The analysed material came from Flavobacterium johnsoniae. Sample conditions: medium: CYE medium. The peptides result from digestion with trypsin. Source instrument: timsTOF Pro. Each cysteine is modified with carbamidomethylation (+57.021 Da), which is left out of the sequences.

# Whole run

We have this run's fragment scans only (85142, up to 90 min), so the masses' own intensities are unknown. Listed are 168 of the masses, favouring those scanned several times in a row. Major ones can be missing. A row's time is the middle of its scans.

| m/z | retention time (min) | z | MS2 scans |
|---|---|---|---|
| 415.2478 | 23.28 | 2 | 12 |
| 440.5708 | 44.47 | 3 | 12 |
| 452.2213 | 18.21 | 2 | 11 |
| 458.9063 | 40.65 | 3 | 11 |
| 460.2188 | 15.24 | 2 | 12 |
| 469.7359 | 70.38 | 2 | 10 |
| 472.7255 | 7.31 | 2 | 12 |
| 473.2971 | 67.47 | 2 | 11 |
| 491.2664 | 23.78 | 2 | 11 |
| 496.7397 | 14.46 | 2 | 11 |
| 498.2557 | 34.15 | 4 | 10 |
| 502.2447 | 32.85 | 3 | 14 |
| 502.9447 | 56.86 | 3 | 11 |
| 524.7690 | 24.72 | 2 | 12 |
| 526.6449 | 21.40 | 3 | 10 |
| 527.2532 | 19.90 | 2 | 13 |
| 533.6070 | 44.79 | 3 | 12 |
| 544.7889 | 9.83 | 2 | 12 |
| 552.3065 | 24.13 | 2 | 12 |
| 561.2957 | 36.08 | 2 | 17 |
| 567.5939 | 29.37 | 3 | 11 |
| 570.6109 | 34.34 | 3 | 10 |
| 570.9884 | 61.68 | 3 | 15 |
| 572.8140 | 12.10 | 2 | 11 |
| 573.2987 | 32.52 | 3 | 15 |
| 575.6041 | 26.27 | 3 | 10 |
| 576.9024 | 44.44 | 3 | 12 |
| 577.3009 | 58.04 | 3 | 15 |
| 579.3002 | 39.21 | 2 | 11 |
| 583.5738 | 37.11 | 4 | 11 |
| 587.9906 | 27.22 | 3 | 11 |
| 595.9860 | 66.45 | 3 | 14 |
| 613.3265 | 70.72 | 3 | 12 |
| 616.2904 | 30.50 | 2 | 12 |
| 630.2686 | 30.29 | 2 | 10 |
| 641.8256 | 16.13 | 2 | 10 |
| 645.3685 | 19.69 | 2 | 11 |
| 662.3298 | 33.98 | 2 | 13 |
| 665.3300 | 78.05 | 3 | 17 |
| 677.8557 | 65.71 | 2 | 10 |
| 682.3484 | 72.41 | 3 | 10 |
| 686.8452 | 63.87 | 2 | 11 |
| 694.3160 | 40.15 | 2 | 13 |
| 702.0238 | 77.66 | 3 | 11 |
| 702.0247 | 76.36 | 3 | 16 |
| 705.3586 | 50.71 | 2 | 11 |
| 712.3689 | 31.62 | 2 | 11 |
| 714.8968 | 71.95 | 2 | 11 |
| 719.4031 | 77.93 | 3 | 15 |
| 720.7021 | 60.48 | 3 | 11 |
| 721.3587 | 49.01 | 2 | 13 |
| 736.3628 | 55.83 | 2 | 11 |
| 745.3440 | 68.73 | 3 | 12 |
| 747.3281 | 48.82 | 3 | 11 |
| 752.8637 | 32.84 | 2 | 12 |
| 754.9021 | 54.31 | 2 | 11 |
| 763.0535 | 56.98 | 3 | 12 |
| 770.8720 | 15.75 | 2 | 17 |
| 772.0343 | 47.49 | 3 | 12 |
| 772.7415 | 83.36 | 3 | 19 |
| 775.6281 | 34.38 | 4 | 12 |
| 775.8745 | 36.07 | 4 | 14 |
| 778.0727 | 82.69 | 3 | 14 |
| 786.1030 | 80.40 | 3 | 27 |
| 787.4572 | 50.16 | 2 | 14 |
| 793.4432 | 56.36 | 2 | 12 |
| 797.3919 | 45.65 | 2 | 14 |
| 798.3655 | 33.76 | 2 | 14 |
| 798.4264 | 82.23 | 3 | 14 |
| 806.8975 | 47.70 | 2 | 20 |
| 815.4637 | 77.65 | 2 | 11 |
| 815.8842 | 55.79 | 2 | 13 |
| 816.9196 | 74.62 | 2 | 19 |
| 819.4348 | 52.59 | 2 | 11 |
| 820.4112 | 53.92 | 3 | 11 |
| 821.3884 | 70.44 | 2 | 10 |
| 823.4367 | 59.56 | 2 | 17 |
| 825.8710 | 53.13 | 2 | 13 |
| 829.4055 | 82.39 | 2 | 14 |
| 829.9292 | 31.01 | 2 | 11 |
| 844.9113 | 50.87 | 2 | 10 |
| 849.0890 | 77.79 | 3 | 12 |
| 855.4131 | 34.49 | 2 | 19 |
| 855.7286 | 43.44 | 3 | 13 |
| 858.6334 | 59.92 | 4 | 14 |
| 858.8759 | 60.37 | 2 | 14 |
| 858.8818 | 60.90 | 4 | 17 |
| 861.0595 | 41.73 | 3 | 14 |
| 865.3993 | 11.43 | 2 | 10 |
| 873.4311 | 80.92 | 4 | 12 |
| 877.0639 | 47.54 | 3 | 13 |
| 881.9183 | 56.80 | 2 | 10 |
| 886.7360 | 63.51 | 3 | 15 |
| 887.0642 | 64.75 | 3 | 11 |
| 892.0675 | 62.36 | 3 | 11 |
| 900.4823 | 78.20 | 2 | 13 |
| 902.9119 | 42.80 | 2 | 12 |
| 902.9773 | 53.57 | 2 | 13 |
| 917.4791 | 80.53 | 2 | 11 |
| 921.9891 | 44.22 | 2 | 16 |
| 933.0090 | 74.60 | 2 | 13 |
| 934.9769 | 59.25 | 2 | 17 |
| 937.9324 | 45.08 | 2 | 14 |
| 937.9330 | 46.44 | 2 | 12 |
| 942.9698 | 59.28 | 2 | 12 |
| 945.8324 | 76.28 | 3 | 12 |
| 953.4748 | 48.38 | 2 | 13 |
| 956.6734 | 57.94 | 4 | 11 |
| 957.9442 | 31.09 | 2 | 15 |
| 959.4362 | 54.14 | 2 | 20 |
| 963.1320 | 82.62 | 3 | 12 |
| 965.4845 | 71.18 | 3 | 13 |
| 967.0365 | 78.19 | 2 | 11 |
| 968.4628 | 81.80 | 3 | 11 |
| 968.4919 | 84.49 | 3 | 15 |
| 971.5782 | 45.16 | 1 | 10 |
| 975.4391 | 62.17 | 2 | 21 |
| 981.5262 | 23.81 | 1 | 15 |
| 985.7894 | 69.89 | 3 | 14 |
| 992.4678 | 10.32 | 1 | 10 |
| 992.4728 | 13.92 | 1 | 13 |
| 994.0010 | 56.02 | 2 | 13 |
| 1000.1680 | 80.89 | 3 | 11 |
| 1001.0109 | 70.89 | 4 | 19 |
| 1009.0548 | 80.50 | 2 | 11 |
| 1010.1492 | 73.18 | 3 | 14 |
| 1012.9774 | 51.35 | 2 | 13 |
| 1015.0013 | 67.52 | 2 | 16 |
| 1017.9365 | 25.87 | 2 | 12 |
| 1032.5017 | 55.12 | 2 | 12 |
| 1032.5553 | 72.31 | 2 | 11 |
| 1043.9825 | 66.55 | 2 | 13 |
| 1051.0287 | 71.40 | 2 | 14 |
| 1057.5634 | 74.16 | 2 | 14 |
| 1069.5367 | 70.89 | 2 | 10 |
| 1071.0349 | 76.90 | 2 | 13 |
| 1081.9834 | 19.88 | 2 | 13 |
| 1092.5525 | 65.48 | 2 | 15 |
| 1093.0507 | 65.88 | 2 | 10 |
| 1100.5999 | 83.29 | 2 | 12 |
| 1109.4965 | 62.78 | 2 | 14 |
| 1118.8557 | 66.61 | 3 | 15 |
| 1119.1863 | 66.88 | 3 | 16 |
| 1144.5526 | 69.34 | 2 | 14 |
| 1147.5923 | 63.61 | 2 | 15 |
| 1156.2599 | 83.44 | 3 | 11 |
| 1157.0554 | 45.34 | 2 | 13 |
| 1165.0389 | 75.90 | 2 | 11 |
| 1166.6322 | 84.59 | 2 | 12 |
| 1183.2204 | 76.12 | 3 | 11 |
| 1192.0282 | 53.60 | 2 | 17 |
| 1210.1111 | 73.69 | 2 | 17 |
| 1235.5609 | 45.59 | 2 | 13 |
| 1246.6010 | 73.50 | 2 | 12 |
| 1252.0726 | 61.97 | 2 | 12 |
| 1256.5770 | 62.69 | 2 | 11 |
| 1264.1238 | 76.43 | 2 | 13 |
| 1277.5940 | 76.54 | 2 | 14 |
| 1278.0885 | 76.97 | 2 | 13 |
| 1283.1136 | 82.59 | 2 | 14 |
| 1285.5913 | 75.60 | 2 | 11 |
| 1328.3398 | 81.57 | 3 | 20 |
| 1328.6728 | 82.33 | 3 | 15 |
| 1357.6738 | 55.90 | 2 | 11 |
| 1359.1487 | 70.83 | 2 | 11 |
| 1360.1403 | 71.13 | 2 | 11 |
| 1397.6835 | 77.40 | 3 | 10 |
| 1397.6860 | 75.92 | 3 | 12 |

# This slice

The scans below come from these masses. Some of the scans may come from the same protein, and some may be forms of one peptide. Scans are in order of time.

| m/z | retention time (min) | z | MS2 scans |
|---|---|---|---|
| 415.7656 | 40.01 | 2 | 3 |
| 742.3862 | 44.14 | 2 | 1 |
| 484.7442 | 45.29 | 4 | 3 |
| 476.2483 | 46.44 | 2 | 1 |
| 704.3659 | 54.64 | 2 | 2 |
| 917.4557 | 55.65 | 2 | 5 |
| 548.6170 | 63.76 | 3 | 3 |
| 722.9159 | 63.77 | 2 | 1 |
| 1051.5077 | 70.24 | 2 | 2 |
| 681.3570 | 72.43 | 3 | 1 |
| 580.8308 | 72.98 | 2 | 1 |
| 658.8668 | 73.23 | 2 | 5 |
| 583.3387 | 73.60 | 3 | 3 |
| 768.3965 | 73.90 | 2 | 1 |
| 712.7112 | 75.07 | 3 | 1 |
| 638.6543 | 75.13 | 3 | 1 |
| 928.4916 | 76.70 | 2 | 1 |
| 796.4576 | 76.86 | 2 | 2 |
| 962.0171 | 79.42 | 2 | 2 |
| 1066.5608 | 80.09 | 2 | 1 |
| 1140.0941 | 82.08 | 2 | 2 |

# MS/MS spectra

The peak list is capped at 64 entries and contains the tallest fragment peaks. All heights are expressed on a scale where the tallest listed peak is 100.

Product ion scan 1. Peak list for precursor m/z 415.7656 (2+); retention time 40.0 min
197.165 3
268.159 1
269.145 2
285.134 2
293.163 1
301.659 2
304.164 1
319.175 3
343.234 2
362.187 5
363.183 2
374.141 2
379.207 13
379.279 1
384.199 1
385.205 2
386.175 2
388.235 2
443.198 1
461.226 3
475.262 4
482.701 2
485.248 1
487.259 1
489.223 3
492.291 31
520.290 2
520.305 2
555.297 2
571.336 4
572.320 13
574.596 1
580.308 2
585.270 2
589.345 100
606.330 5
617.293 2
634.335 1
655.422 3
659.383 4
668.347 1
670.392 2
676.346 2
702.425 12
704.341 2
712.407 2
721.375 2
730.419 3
Proposed sequence: no confident match

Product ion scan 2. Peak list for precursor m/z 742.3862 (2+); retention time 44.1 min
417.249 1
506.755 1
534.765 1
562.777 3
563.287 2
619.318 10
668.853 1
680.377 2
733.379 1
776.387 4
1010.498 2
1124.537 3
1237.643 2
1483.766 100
Proposed sequence: FVIGGPHGDTGLTGR, very likely, 90%
Assigned peaks: y8 at 776.387, y10 at 1010.498, y12 at 1124.537, y12 2+ at 562.777, y13 at 1237.643, y13 2+ at 619.318, y14 2+ at 668.853, b4 at 417.249, parent-H2O 2+ at 733.379, parent at 1483.766

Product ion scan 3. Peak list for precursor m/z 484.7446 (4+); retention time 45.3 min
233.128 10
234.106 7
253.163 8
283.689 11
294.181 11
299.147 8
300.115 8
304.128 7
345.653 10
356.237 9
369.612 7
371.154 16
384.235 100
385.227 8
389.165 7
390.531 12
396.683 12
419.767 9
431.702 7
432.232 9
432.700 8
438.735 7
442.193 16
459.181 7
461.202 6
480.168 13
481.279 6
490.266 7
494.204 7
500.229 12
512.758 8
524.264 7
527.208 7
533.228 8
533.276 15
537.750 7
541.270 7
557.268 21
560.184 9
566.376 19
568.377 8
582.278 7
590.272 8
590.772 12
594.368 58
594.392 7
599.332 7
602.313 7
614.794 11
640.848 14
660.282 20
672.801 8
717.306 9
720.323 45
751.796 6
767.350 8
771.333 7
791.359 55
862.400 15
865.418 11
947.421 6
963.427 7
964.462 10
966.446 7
Proposed sequence: LRNPIYSETAAYGHMGR, near certain, 99%
Assigned peaks: y5 at 557.268, y6 at 720.323, y7 at 791.359, y8 at 862.400, y8 2+ at 431.702, y9 at 963.427, y11 2+ at 590.272, b3 at 384.235, b4 at 481.279, b5 at 594.368, y10-H2O 2+ at 537.750, b2-NH3 at 253.163, a3 at 356.237, a5 at 566.376, internal SETA at 389.165, y11 2+ M+1 at 590.772

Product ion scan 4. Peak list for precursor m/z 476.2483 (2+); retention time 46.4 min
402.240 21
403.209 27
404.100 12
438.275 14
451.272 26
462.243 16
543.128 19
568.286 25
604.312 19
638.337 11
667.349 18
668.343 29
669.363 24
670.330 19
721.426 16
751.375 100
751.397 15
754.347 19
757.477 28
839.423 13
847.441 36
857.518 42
Proposed sequence: SLFSDNIR, very likely, 90%
Assigned peaks: y3 at 402.240, y5 at 604.312, y6 at 751.375, y7-NH3 at 847.441

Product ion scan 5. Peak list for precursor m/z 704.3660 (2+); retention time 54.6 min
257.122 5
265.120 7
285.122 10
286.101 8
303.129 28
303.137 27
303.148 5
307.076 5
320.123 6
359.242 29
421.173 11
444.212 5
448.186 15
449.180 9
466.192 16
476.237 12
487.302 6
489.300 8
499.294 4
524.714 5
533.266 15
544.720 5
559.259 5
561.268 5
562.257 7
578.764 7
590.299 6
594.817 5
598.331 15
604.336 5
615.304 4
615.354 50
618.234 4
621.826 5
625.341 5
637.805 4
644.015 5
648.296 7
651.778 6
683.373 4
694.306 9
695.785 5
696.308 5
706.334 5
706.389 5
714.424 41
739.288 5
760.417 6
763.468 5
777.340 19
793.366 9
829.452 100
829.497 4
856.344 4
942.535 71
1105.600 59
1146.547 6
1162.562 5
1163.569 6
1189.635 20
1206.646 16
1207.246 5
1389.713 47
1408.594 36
Proposed sequence: SNTYLDVQQIAR, near certain, 99%
Assigned peaks: y3 at 359.242, y4 at 487.302, y5 at 615.354, y6 at 714.424, y7 at 829.452, y8 at 942.535, y9 at 1105.600, y10 at 1206.646, b3 at 303.129, b4 at 466.192, b6 at 694.306, b7 at 793.366, b10 at 1162.562, y5-NH3 at 598.331, y10-H2O 2+ at 594.817, b3-H2O at 285.122, b3-NH3 at 286.101, b4-H2O at 448.186, b5-H2O at 561.268, b5-NH3 at 562.257, internal QQ at 257.122, internal TY at 265.120, b10 M+1 at 1163.569

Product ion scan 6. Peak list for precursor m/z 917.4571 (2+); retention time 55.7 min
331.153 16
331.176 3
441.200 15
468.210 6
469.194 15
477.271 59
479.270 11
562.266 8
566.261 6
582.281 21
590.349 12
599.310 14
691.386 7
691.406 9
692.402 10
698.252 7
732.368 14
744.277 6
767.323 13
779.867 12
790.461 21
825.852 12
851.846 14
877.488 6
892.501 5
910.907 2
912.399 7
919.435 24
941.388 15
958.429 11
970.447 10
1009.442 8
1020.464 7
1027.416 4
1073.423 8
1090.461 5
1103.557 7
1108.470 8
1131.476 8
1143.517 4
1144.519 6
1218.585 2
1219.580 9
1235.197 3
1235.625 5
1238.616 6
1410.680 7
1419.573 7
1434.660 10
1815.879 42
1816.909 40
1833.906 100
Proposed sequence: QIEDIDNESVTISVSGK, very likely, 90%
Assigned peaks: y5 at 477.271, y6 at 590.349, y7 at 691.406, y8 at 790.461, y9 at 877.488, y12 at 1235.625, y14 2+ at 732.368, b5 at 599.310, b10 at 1143.517, y11-NH3 at 1103.557, y12-NH3 at 1218.585, b4-H2O at 468.210, b4-NH3 at 469.194, b5-NH3 at 582.281, b9-NH3 at 1027.416, parent at 1833.906

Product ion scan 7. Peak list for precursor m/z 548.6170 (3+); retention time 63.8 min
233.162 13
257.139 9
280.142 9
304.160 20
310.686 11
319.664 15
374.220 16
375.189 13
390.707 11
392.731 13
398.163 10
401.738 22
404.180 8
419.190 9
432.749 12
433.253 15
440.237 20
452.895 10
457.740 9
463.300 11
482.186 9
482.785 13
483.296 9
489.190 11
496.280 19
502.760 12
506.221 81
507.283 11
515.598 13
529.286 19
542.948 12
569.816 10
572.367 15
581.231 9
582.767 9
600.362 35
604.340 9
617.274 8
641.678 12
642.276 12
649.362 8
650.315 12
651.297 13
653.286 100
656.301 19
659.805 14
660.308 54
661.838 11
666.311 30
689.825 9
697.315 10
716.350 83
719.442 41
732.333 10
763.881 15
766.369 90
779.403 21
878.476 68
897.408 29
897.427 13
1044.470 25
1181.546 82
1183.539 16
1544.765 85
Proposed sequence: VLIHHFMLFSDER, near certain, 99%
Assigned peaks: y2 at 304.160, y3 at 419.190, y4 at 506.221, y5 at 653.286, y6 at 766.369, y7 at 897.408, y8 at 1044.470, y9 at 1181.546, y10 2+ at 659.805, y11 2+ at 716.350, y12 at 1544.765, y12 3+ at 515.598, b4 at 463.300, b5 at 600.362, b6 2+ at 374.220, b7 at 878.476, b8 2+ at 496.280, b9 2+ at 569.816, y4-NH3 at 489.190, y9-NH3 2+ at 582.767, y10-NH3 2+ at 651.297, y12-H2O 2+ at 763.881, b11-H2O 2+ at 661.838, a5 at 572.367, parent-NH3 3+ at 542.948

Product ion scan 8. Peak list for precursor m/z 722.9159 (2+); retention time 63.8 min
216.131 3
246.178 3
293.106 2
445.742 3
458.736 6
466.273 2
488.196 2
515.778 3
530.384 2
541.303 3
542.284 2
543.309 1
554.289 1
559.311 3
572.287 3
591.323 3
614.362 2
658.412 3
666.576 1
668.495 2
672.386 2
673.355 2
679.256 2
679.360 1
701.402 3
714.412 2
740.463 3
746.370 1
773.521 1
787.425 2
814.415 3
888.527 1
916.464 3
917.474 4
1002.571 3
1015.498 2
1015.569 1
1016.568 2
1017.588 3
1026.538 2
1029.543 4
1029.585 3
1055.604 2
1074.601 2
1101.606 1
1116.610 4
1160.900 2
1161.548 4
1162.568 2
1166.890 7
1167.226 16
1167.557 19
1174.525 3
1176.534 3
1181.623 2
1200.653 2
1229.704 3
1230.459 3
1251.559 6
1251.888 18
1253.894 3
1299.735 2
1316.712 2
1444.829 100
Proposed sequence: KSLTELDELVAVK, near certain, 99%
Assigned peaks: y2 at 246.178, y6 at 658.412, y9 at 1015.569, y10 at 1116.610, y11 at 1229.704, y12 at 1316.712, b2 at 216.131, b5 at 559.311, b6 at 672.386, b7 at 787.425, b8 at 916.464, b8 2+ at 458.736, b9 at 1029.543, b5-H2O at 541.303, b5-NH3 at 542.284, b11-H2O at 1181.623, b11-H2O 2+ at 591.323, parent-NH3 2+ at 714.412, parent at 1444.829

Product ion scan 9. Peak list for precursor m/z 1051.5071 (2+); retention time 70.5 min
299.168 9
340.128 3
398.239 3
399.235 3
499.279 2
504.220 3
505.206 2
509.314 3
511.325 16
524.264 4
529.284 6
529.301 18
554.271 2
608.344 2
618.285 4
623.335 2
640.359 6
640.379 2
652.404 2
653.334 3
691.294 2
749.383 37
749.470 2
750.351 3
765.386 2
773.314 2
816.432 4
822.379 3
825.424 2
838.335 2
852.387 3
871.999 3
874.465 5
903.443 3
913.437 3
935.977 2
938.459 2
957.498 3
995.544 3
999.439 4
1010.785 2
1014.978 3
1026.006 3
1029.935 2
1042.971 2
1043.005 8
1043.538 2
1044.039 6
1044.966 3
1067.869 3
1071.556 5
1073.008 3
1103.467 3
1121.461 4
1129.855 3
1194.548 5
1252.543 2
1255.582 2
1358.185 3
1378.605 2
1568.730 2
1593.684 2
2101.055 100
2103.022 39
Proposed sequence: NALVLESDNSFYPNYEVK, very likely, 90%
Assigned peaks: y6 at 749.383, b3 at 299.168, b4 at 398.239, b5 at 511.325, b6 at 640.359, b6-NH3 at 623.335, b9-H2O at 938.459, parent-NH3 2+ at 1043.005

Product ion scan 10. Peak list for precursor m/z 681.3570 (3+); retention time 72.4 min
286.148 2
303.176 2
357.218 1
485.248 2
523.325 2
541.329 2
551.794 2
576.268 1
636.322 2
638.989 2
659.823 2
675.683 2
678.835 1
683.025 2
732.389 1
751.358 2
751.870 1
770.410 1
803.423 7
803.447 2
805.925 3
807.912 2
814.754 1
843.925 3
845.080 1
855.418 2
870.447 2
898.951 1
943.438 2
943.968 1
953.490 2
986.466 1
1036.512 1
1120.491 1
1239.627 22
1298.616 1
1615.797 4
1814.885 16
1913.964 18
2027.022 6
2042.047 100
Proposed sequence: KVEAIFDMRPYFIEQR, near certain, 99%
Assigned peaks: y2 at 303.176, y9 at 1239.627, y11 2+ at 751.358, y12 2+ at 807.912, y14 at 1814.885, y15 at 1913.964, b3 at 357.218, b5 at 541.329, b7 at 803.423, b13 2+ at 805.925, b14 2+ at 870.447, y2-NH3 at 286.148, y14-H2O 2+ at 898.951, b5-H2O at 523.325, parent-NH3 3+ at 675.683, parent at 2042.047

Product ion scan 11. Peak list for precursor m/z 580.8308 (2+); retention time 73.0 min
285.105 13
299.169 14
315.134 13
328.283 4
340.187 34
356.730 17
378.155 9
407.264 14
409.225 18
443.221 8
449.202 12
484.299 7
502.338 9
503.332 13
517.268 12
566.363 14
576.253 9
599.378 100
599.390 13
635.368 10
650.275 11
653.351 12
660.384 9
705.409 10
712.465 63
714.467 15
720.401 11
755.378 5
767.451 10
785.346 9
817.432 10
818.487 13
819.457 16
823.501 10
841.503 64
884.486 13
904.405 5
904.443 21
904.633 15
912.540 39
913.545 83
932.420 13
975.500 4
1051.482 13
Proposed sequence: TFAELPLEIK, very likely, 90%
Assigned peaks: y5 at 599.378, y6 at 712.465, y6 2+ at 356.730, y7 at 841.503, y8 at 912.540, b4 at 449.202, y7-H2O at 823.501, internal ELP at 340.187

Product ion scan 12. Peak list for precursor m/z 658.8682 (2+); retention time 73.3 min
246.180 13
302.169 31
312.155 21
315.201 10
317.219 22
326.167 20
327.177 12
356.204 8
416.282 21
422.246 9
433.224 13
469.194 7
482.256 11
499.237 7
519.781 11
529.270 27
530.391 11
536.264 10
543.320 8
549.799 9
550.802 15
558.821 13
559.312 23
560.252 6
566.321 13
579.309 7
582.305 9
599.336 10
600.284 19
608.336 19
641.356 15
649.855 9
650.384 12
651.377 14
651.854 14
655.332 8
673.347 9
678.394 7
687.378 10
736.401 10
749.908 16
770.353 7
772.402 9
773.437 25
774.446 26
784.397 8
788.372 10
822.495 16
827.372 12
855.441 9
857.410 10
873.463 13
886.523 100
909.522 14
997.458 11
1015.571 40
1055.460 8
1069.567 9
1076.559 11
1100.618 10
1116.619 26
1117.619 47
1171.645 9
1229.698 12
Against scan 8, the neutral mass is about 128.10 Da lighter. Recurring here: scan 8's y2, y9, y10 and y11. Shifted by that mass: that scan's b8 to 788.372 (b7 here).
Proposed sequence: SLTELDELVAVK, near certain, 99%
Assigned peaks: y2 at 246.180, y3 at 317.219, y4 at 416.282, y7 at 773.437, y8 at 886.523, y9 at 1015.571, y10 at 1116.619, y10 2+ at 558.821, y11 at 1229.698, b3 at 302.169, b7 at 788.372, y10-H2O 2+ at 549.799, b7-H2O at 770.353, parent-H2O 2+ at 649.855

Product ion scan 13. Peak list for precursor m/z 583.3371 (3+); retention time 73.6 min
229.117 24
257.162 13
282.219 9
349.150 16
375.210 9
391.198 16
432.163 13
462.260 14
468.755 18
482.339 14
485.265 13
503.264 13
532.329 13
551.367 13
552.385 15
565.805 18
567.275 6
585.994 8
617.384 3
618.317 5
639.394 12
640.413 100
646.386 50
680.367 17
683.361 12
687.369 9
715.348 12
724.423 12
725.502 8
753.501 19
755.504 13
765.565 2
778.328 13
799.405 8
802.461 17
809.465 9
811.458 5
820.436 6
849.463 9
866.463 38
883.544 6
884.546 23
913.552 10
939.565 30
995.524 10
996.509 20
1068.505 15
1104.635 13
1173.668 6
Proposed sequence: RVLLSALEGYAITSVR, near certain, 99%
Assigned peaks: y4 at 462.260, y6 at 646.386, y7 at 809.465, y8 at 866.463, y9 at 995.524, b4 at 482.339, b6 at 640.413, b7 at 753.501, b9 at 939.565, b11 at 1173.668, y2-NH3 at 257.162, y8-NH3 at 849.463, b5-H2O at 551.367, a7 at 725.502

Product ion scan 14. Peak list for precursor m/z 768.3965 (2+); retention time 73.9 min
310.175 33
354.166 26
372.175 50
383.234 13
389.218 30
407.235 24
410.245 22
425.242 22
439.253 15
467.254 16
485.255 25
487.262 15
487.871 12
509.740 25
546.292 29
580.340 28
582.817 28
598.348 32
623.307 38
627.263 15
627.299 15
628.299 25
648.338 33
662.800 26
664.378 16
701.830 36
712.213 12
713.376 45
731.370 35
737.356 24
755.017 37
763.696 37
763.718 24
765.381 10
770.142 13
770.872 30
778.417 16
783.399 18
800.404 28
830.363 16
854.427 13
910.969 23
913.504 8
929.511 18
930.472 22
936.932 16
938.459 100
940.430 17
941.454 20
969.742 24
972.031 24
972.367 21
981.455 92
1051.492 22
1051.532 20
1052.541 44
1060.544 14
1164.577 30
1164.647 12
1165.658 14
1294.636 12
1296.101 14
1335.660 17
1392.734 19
Proposed sequence: EIEILDSLSEPYK, near certain, 99%
Assigned peaks: y2 at 310.175, y3 at 407.235, y5 at 623.307, y8 at 938.459, y9 at 1051.532, y10 2+ at 582.817, b3 at 372.175, b4 at 485.255, b5 at 598.348, b6 at 713.376, b7 at 800.404, b8 at 913.504, y3-H2O at 389.218, b3-H2O at 354.166, b4-H2O at 467.254, b5-H2O at 580.340

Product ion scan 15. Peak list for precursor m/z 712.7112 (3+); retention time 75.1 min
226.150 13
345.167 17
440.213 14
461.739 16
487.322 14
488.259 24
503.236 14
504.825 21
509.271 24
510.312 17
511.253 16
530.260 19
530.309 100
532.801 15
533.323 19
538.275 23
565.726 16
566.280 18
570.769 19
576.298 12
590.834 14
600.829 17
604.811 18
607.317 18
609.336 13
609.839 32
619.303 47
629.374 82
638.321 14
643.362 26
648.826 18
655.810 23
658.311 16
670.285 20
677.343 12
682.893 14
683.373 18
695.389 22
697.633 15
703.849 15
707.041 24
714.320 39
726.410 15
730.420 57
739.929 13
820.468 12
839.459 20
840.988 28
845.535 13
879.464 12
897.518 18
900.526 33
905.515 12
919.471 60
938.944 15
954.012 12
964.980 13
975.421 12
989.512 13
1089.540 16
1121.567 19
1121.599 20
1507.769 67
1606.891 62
Proposed sequence: FEFRPLEPGYGLTVGNALR, very likely, 90%
Assigned peaks: y5 at 530.309, y6 at 629.374, y7 at 730.420, y9 at 900.526, y12 2+ at 609.336, b5 at 677.343, b7 at 919.471, b12 2+ at 703.849, b13 at 1507.769, y12-NH3 2+ at 600.829, b11-H2O 2+ at 638.321, parent-NH3 3+ at 707.041

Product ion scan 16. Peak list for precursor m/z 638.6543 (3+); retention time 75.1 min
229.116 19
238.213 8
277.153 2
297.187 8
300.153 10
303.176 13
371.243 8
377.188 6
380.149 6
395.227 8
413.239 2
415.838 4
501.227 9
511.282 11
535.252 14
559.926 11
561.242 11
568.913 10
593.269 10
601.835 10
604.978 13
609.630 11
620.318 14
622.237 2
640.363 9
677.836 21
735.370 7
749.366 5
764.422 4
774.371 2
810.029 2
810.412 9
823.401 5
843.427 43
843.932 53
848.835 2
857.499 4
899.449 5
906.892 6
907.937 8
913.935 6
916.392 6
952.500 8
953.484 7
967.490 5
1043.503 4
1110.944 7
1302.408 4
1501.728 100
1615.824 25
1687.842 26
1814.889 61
Against scan 10, this peptide measures about 128.11 Da lighter. Recurring here: scan 10's y2 and y14. Moved by the same mass: scan 10's b3 to 229.116 (b2 here).
Proposed sequence: VEAIFDMRPYFIEQR, near certain, 99%
Assigned peaks: y2 at 303.176, y7 at 952.500, y9 2+ at 620.318, y10 2+ at 677.836, y11 at 1501.728, y13 2+ at 843.427, y14 at 1814.889, y14 2+ at 907.937, b2 at 229.116, b3 at 300.153, b4 at 413.239, y14-NH3 2+ at 899.449, b4-H2O at 395.227, y13 2+ M+1 at 843.932

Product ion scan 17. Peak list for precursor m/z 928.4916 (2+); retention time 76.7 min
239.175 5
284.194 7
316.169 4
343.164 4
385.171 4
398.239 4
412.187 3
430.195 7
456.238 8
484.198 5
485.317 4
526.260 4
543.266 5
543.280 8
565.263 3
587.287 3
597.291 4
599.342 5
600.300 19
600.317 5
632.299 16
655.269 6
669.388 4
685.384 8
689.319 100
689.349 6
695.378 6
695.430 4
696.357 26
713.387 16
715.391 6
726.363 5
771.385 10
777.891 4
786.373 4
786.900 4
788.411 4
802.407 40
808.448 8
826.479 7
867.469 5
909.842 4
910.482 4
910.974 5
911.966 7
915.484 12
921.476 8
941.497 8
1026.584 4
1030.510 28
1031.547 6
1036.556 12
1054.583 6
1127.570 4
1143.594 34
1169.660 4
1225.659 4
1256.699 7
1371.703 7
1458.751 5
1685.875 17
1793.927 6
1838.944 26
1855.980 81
Proposed sequence: AVLNSDILDIIGNENQK, near certain, 99%
Assigned peaks: y5 at 632.299, y6 at 689.319, y7 at 802.407, y8 at 915.484, y9 at 1030.510, y10 at 1143.594, y11 at 1256.699, y12 at 1371.703, y13 at 1458.751, y14 2+ at 786.900, y15 at 1685.875, b3 at 284.194, b4 at 398.239, b6 at 600.300, b7 at 713.387, b8 at 826.479, b9 at 941.497, b10 at 1054.583, y14-H2O 2+ at 777.891, b7-H2O at 695.378, b7-NH3 at 696.357, b8-H2O at 808.448, b10-H2O at 1036.556, a10 at 1026.584, parent at 1855.980, internal LNSD at 430.195

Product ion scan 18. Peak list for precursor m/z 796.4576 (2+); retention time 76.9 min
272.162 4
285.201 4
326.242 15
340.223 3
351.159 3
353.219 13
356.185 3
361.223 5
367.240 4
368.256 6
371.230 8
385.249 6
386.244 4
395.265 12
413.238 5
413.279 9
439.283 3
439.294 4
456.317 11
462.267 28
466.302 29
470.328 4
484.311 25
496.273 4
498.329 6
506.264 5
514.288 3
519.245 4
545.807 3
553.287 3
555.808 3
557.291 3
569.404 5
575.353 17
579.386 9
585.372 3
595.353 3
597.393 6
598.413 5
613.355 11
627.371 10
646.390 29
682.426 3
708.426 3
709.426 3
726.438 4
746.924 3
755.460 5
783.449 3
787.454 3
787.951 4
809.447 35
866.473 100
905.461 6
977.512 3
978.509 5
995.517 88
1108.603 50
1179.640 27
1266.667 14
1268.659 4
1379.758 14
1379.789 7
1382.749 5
Relative to scan 13, this peptide measures about 156.09 Da lighter. The peaks in common include scan 13's y4, y6, y7, y8 and y9. Moved by the same mass: scan 13's b4 to 326.242 (b3 here).
Proposed sequence: VLLSALEGYAITSVR, near certain, 99%
Assigned peaks: y3 at 361.223, y4 at 462.267, y5 at 575.353, y6 at 646.390, y7 at 809.447, y8 at 866.473, y9 at 995.517, y10 at 1108.603, y11 at 1179.640, y12 at 1266.667, y13 at 1379.758, y14 2+ at 746.924, b3 at 326.242, b4 at 413.279, b5 at 484.311, b6 at 597.393, b7 at 726.438, b8 at 783.449, y9-H2O at 977.512, y10-H2O 2+ at 545.807, b4-H2O at 395.265, b5-H2O at 466.302, b6-H2O at 579.386, b7-H2O at 708.426, a5 at 456.317, a6 at 569.404, parent-H2O 2+ at 787.454, parent-NH3 2+ at 787.951, internal LSA at 272.162

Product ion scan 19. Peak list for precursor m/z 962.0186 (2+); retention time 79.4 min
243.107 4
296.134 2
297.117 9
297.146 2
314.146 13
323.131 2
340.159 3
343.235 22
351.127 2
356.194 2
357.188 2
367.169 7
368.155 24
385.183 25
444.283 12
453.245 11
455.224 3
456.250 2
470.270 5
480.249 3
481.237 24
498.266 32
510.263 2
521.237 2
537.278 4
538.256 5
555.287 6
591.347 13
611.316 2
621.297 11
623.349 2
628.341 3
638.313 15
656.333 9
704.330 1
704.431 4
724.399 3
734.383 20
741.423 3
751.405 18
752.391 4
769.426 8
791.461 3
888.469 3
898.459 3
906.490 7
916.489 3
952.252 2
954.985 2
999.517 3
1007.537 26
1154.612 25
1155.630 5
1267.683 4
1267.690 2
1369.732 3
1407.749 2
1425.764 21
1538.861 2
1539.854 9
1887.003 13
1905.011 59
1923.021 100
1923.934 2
Proposed sequence: QNAAIGTIFTDSIFTPVK, near certain, 99%
Assigned peaks: y3 at 343.235, y4 at 444.283, y5 at 591.347, y6 at 704.431, y7 at 791.461, y8 at 906.490, y9 at 1007.537, y10 at 1154.612, y11 at 1267.690, y13 at 1425.764, y14 at 1538.861, b2 at 243.107, b3 at 314.146, b4 at 385.183, b5 at 498.266, b6 at 555.287, b7 at 656.333, b8 at 769.426, b9 at 916.489, y8-H2O at 888.469, y13-H2O at 1407.749, b3-H2O at 296.134, b3-NH3 at 297.117, b4-H2O at 367.169, b4-NH3 at 368.155, b5-H2O at 480.249, b5-NH3 at 481.237, b6-H2O at 537.278, b6-NH3 at 538.256, b7-H2O at 638.313, b8-H2O at 751.405, b8-NH3 at 752.391, b10-H2O at 999.517, a4 at 357.188, a5 at 470.270, a7 at 628.341, a8 at 741.423, parent at 1923.021

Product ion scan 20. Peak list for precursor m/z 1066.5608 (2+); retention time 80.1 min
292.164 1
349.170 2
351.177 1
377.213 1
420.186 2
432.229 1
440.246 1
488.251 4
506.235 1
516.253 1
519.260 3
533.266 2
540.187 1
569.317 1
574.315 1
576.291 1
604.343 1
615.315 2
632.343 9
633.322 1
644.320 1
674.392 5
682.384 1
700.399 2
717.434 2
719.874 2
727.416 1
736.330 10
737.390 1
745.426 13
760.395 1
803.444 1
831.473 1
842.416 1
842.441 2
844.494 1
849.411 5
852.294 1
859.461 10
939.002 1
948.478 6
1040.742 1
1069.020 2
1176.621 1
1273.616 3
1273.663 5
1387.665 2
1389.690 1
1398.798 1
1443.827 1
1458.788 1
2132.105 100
Proposed sequence: ISGFQVLNPDLVICNLDSK, near certain, 99%
Assigned peaks: y3 at 349.170, y5 at 576.291, y6 at 736.330, y7 at 849.411, y8 at 948.478, y11 at 1273.663, y12 at 1387.665, b5 at 533.266, b6 at 632.343, b7 at 745.426, b8 at 859.461, b5-NH3 at 516.253, b6-NH3 at 615.315, b7-H2O at 727.416, b8-NH3 at 842.441, a6 at 604.343, a8 at 831.473, parent at 2132.105, internal SGFQ at 420.186

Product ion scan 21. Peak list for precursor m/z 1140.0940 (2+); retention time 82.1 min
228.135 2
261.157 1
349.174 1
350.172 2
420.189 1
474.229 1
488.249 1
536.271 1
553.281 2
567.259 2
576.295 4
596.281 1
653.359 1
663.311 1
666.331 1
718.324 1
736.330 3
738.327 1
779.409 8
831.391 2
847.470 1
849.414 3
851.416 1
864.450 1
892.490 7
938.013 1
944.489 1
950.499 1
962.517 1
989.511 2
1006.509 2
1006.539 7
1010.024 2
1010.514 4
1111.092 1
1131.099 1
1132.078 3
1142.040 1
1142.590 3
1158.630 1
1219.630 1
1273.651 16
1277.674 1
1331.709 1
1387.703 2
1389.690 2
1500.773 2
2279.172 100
Compared with scan 20, this peptide measures about 147.07 Da heavier. The peaks in common include scan 20's y3, y5, y6, y7 and y11. Moved by the same mass: scan 20's b6 to 779.409 (b7 here), b7 to 892.490 (b8 here), b8 to 1006.539 (b9 here).
Proposed sequence: FISGFQVLNPDLVICNLDSK, near certain, 99%
Assigned peaks: y3 at 349.174, y5 at 576.295, y6 at 736.330, y7 at 849.414, y11 at 1273.651, y12 at 1387.703, y13 at 1500.773, y15 2+ at 864.450, y18 2+ at 1010.024, b2 at 261.157, b7 at 779.409, b8 at 892.490, b9 at 1006.539, b12 at 1331.709, y6-H2O at 718.324, y7-H2O at 831.391, b6-NH3 at 663.311, b9-NH3 at 989.511, parent-H2O 2+ at 1131.099, parent at 2279.172, internal SGFQ at 420.189

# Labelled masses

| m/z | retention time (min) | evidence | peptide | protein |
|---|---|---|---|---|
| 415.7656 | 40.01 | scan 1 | unassigned | - |
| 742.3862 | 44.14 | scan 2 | FVIGGPHGDTGLTGR | metK |
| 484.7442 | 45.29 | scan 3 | LRNPIYSETAAYGHMGR | metK |
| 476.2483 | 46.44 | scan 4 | SLFSDNIR | XRE family transcriptional regulator (A0A1J7C9A1) |
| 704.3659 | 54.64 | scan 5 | SNTYLDVQQIAR | metK |
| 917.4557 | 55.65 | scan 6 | QIEDIDNESVTISVSGK | rpoA |
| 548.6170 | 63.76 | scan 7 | VLIHHFMLFSDER | rpoA |
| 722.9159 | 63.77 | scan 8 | KSLTELDELVAVK | rpoA |
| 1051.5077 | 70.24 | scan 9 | NALVLESDNSFYPNYEVK | XRE family transcriptional regulator (A0A1J7C9A1) |
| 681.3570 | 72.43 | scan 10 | KVEAIFDMRPYFIEQR | metK |
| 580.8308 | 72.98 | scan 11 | TFAELPLEIK | Fjoh_2403 |
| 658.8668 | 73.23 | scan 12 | SLTELDELVAVK | rpoA |
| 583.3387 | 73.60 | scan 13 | RVLLSALEGYAITSVR | rpoA |
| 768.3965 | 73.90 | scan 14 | EIEILDSLSEPYK | Glycosyltransferase family 9 (A5FL36) |
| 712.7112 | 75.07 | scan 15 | FEFRPLEPGYGLTVGNALR | rpoA |
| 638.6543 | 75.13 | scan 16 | VEAIFDMRPYFIEQR | metK |
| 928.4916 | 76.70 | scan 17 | AVLNSDILDIIGNENQK | Glycosyltransferase family 9 (A5FL36) |
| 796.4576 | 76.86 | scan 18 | VLLSALEGYAITSVR | rpoA |
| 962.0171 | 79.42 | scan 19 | QNAAIGTIFTDSIFTPVK | rpoA |
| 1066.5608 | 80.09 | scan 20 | ISGFQVLNPDLVICNLDSK | rpoA |
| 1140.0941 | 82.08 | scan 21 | FISGFQVLNPDLVICNLDSK | rpoA |

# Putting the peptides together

- Scans 2, 3, 5, 10 and 16: 5 peptides of S-adenosylmethionine synthase (metK, A5FJU1). These scans cover residues 58-69, 241-255, 341-356 and 359-375 of its 416 residues.
- Scans 4 and 9: 2 peptides of XRE family transcriptional regulator (BKM63_10985, A0A1J7C9A1). These scans cover residues 2-9 and 190-207 of its 257 residues.
- Scans 6, 7, 8, 12, 13, 15, 18, 19, 20 and 21: 10 peptides of DNA-directed RNA polymerase subunit alpha (rpoA, A0A1J7BX58). These scans cover residues 24-58, 91-107, 118-137, 161-178, 220-232 and 302-314 of its 330 residues.
- Scans 14 and 17: 2 peptides of Glycosyltransferase family 9 (Fjoh_1046, A5FL36). These scans cover residues 154-170 and 214-226 of its 335 residues.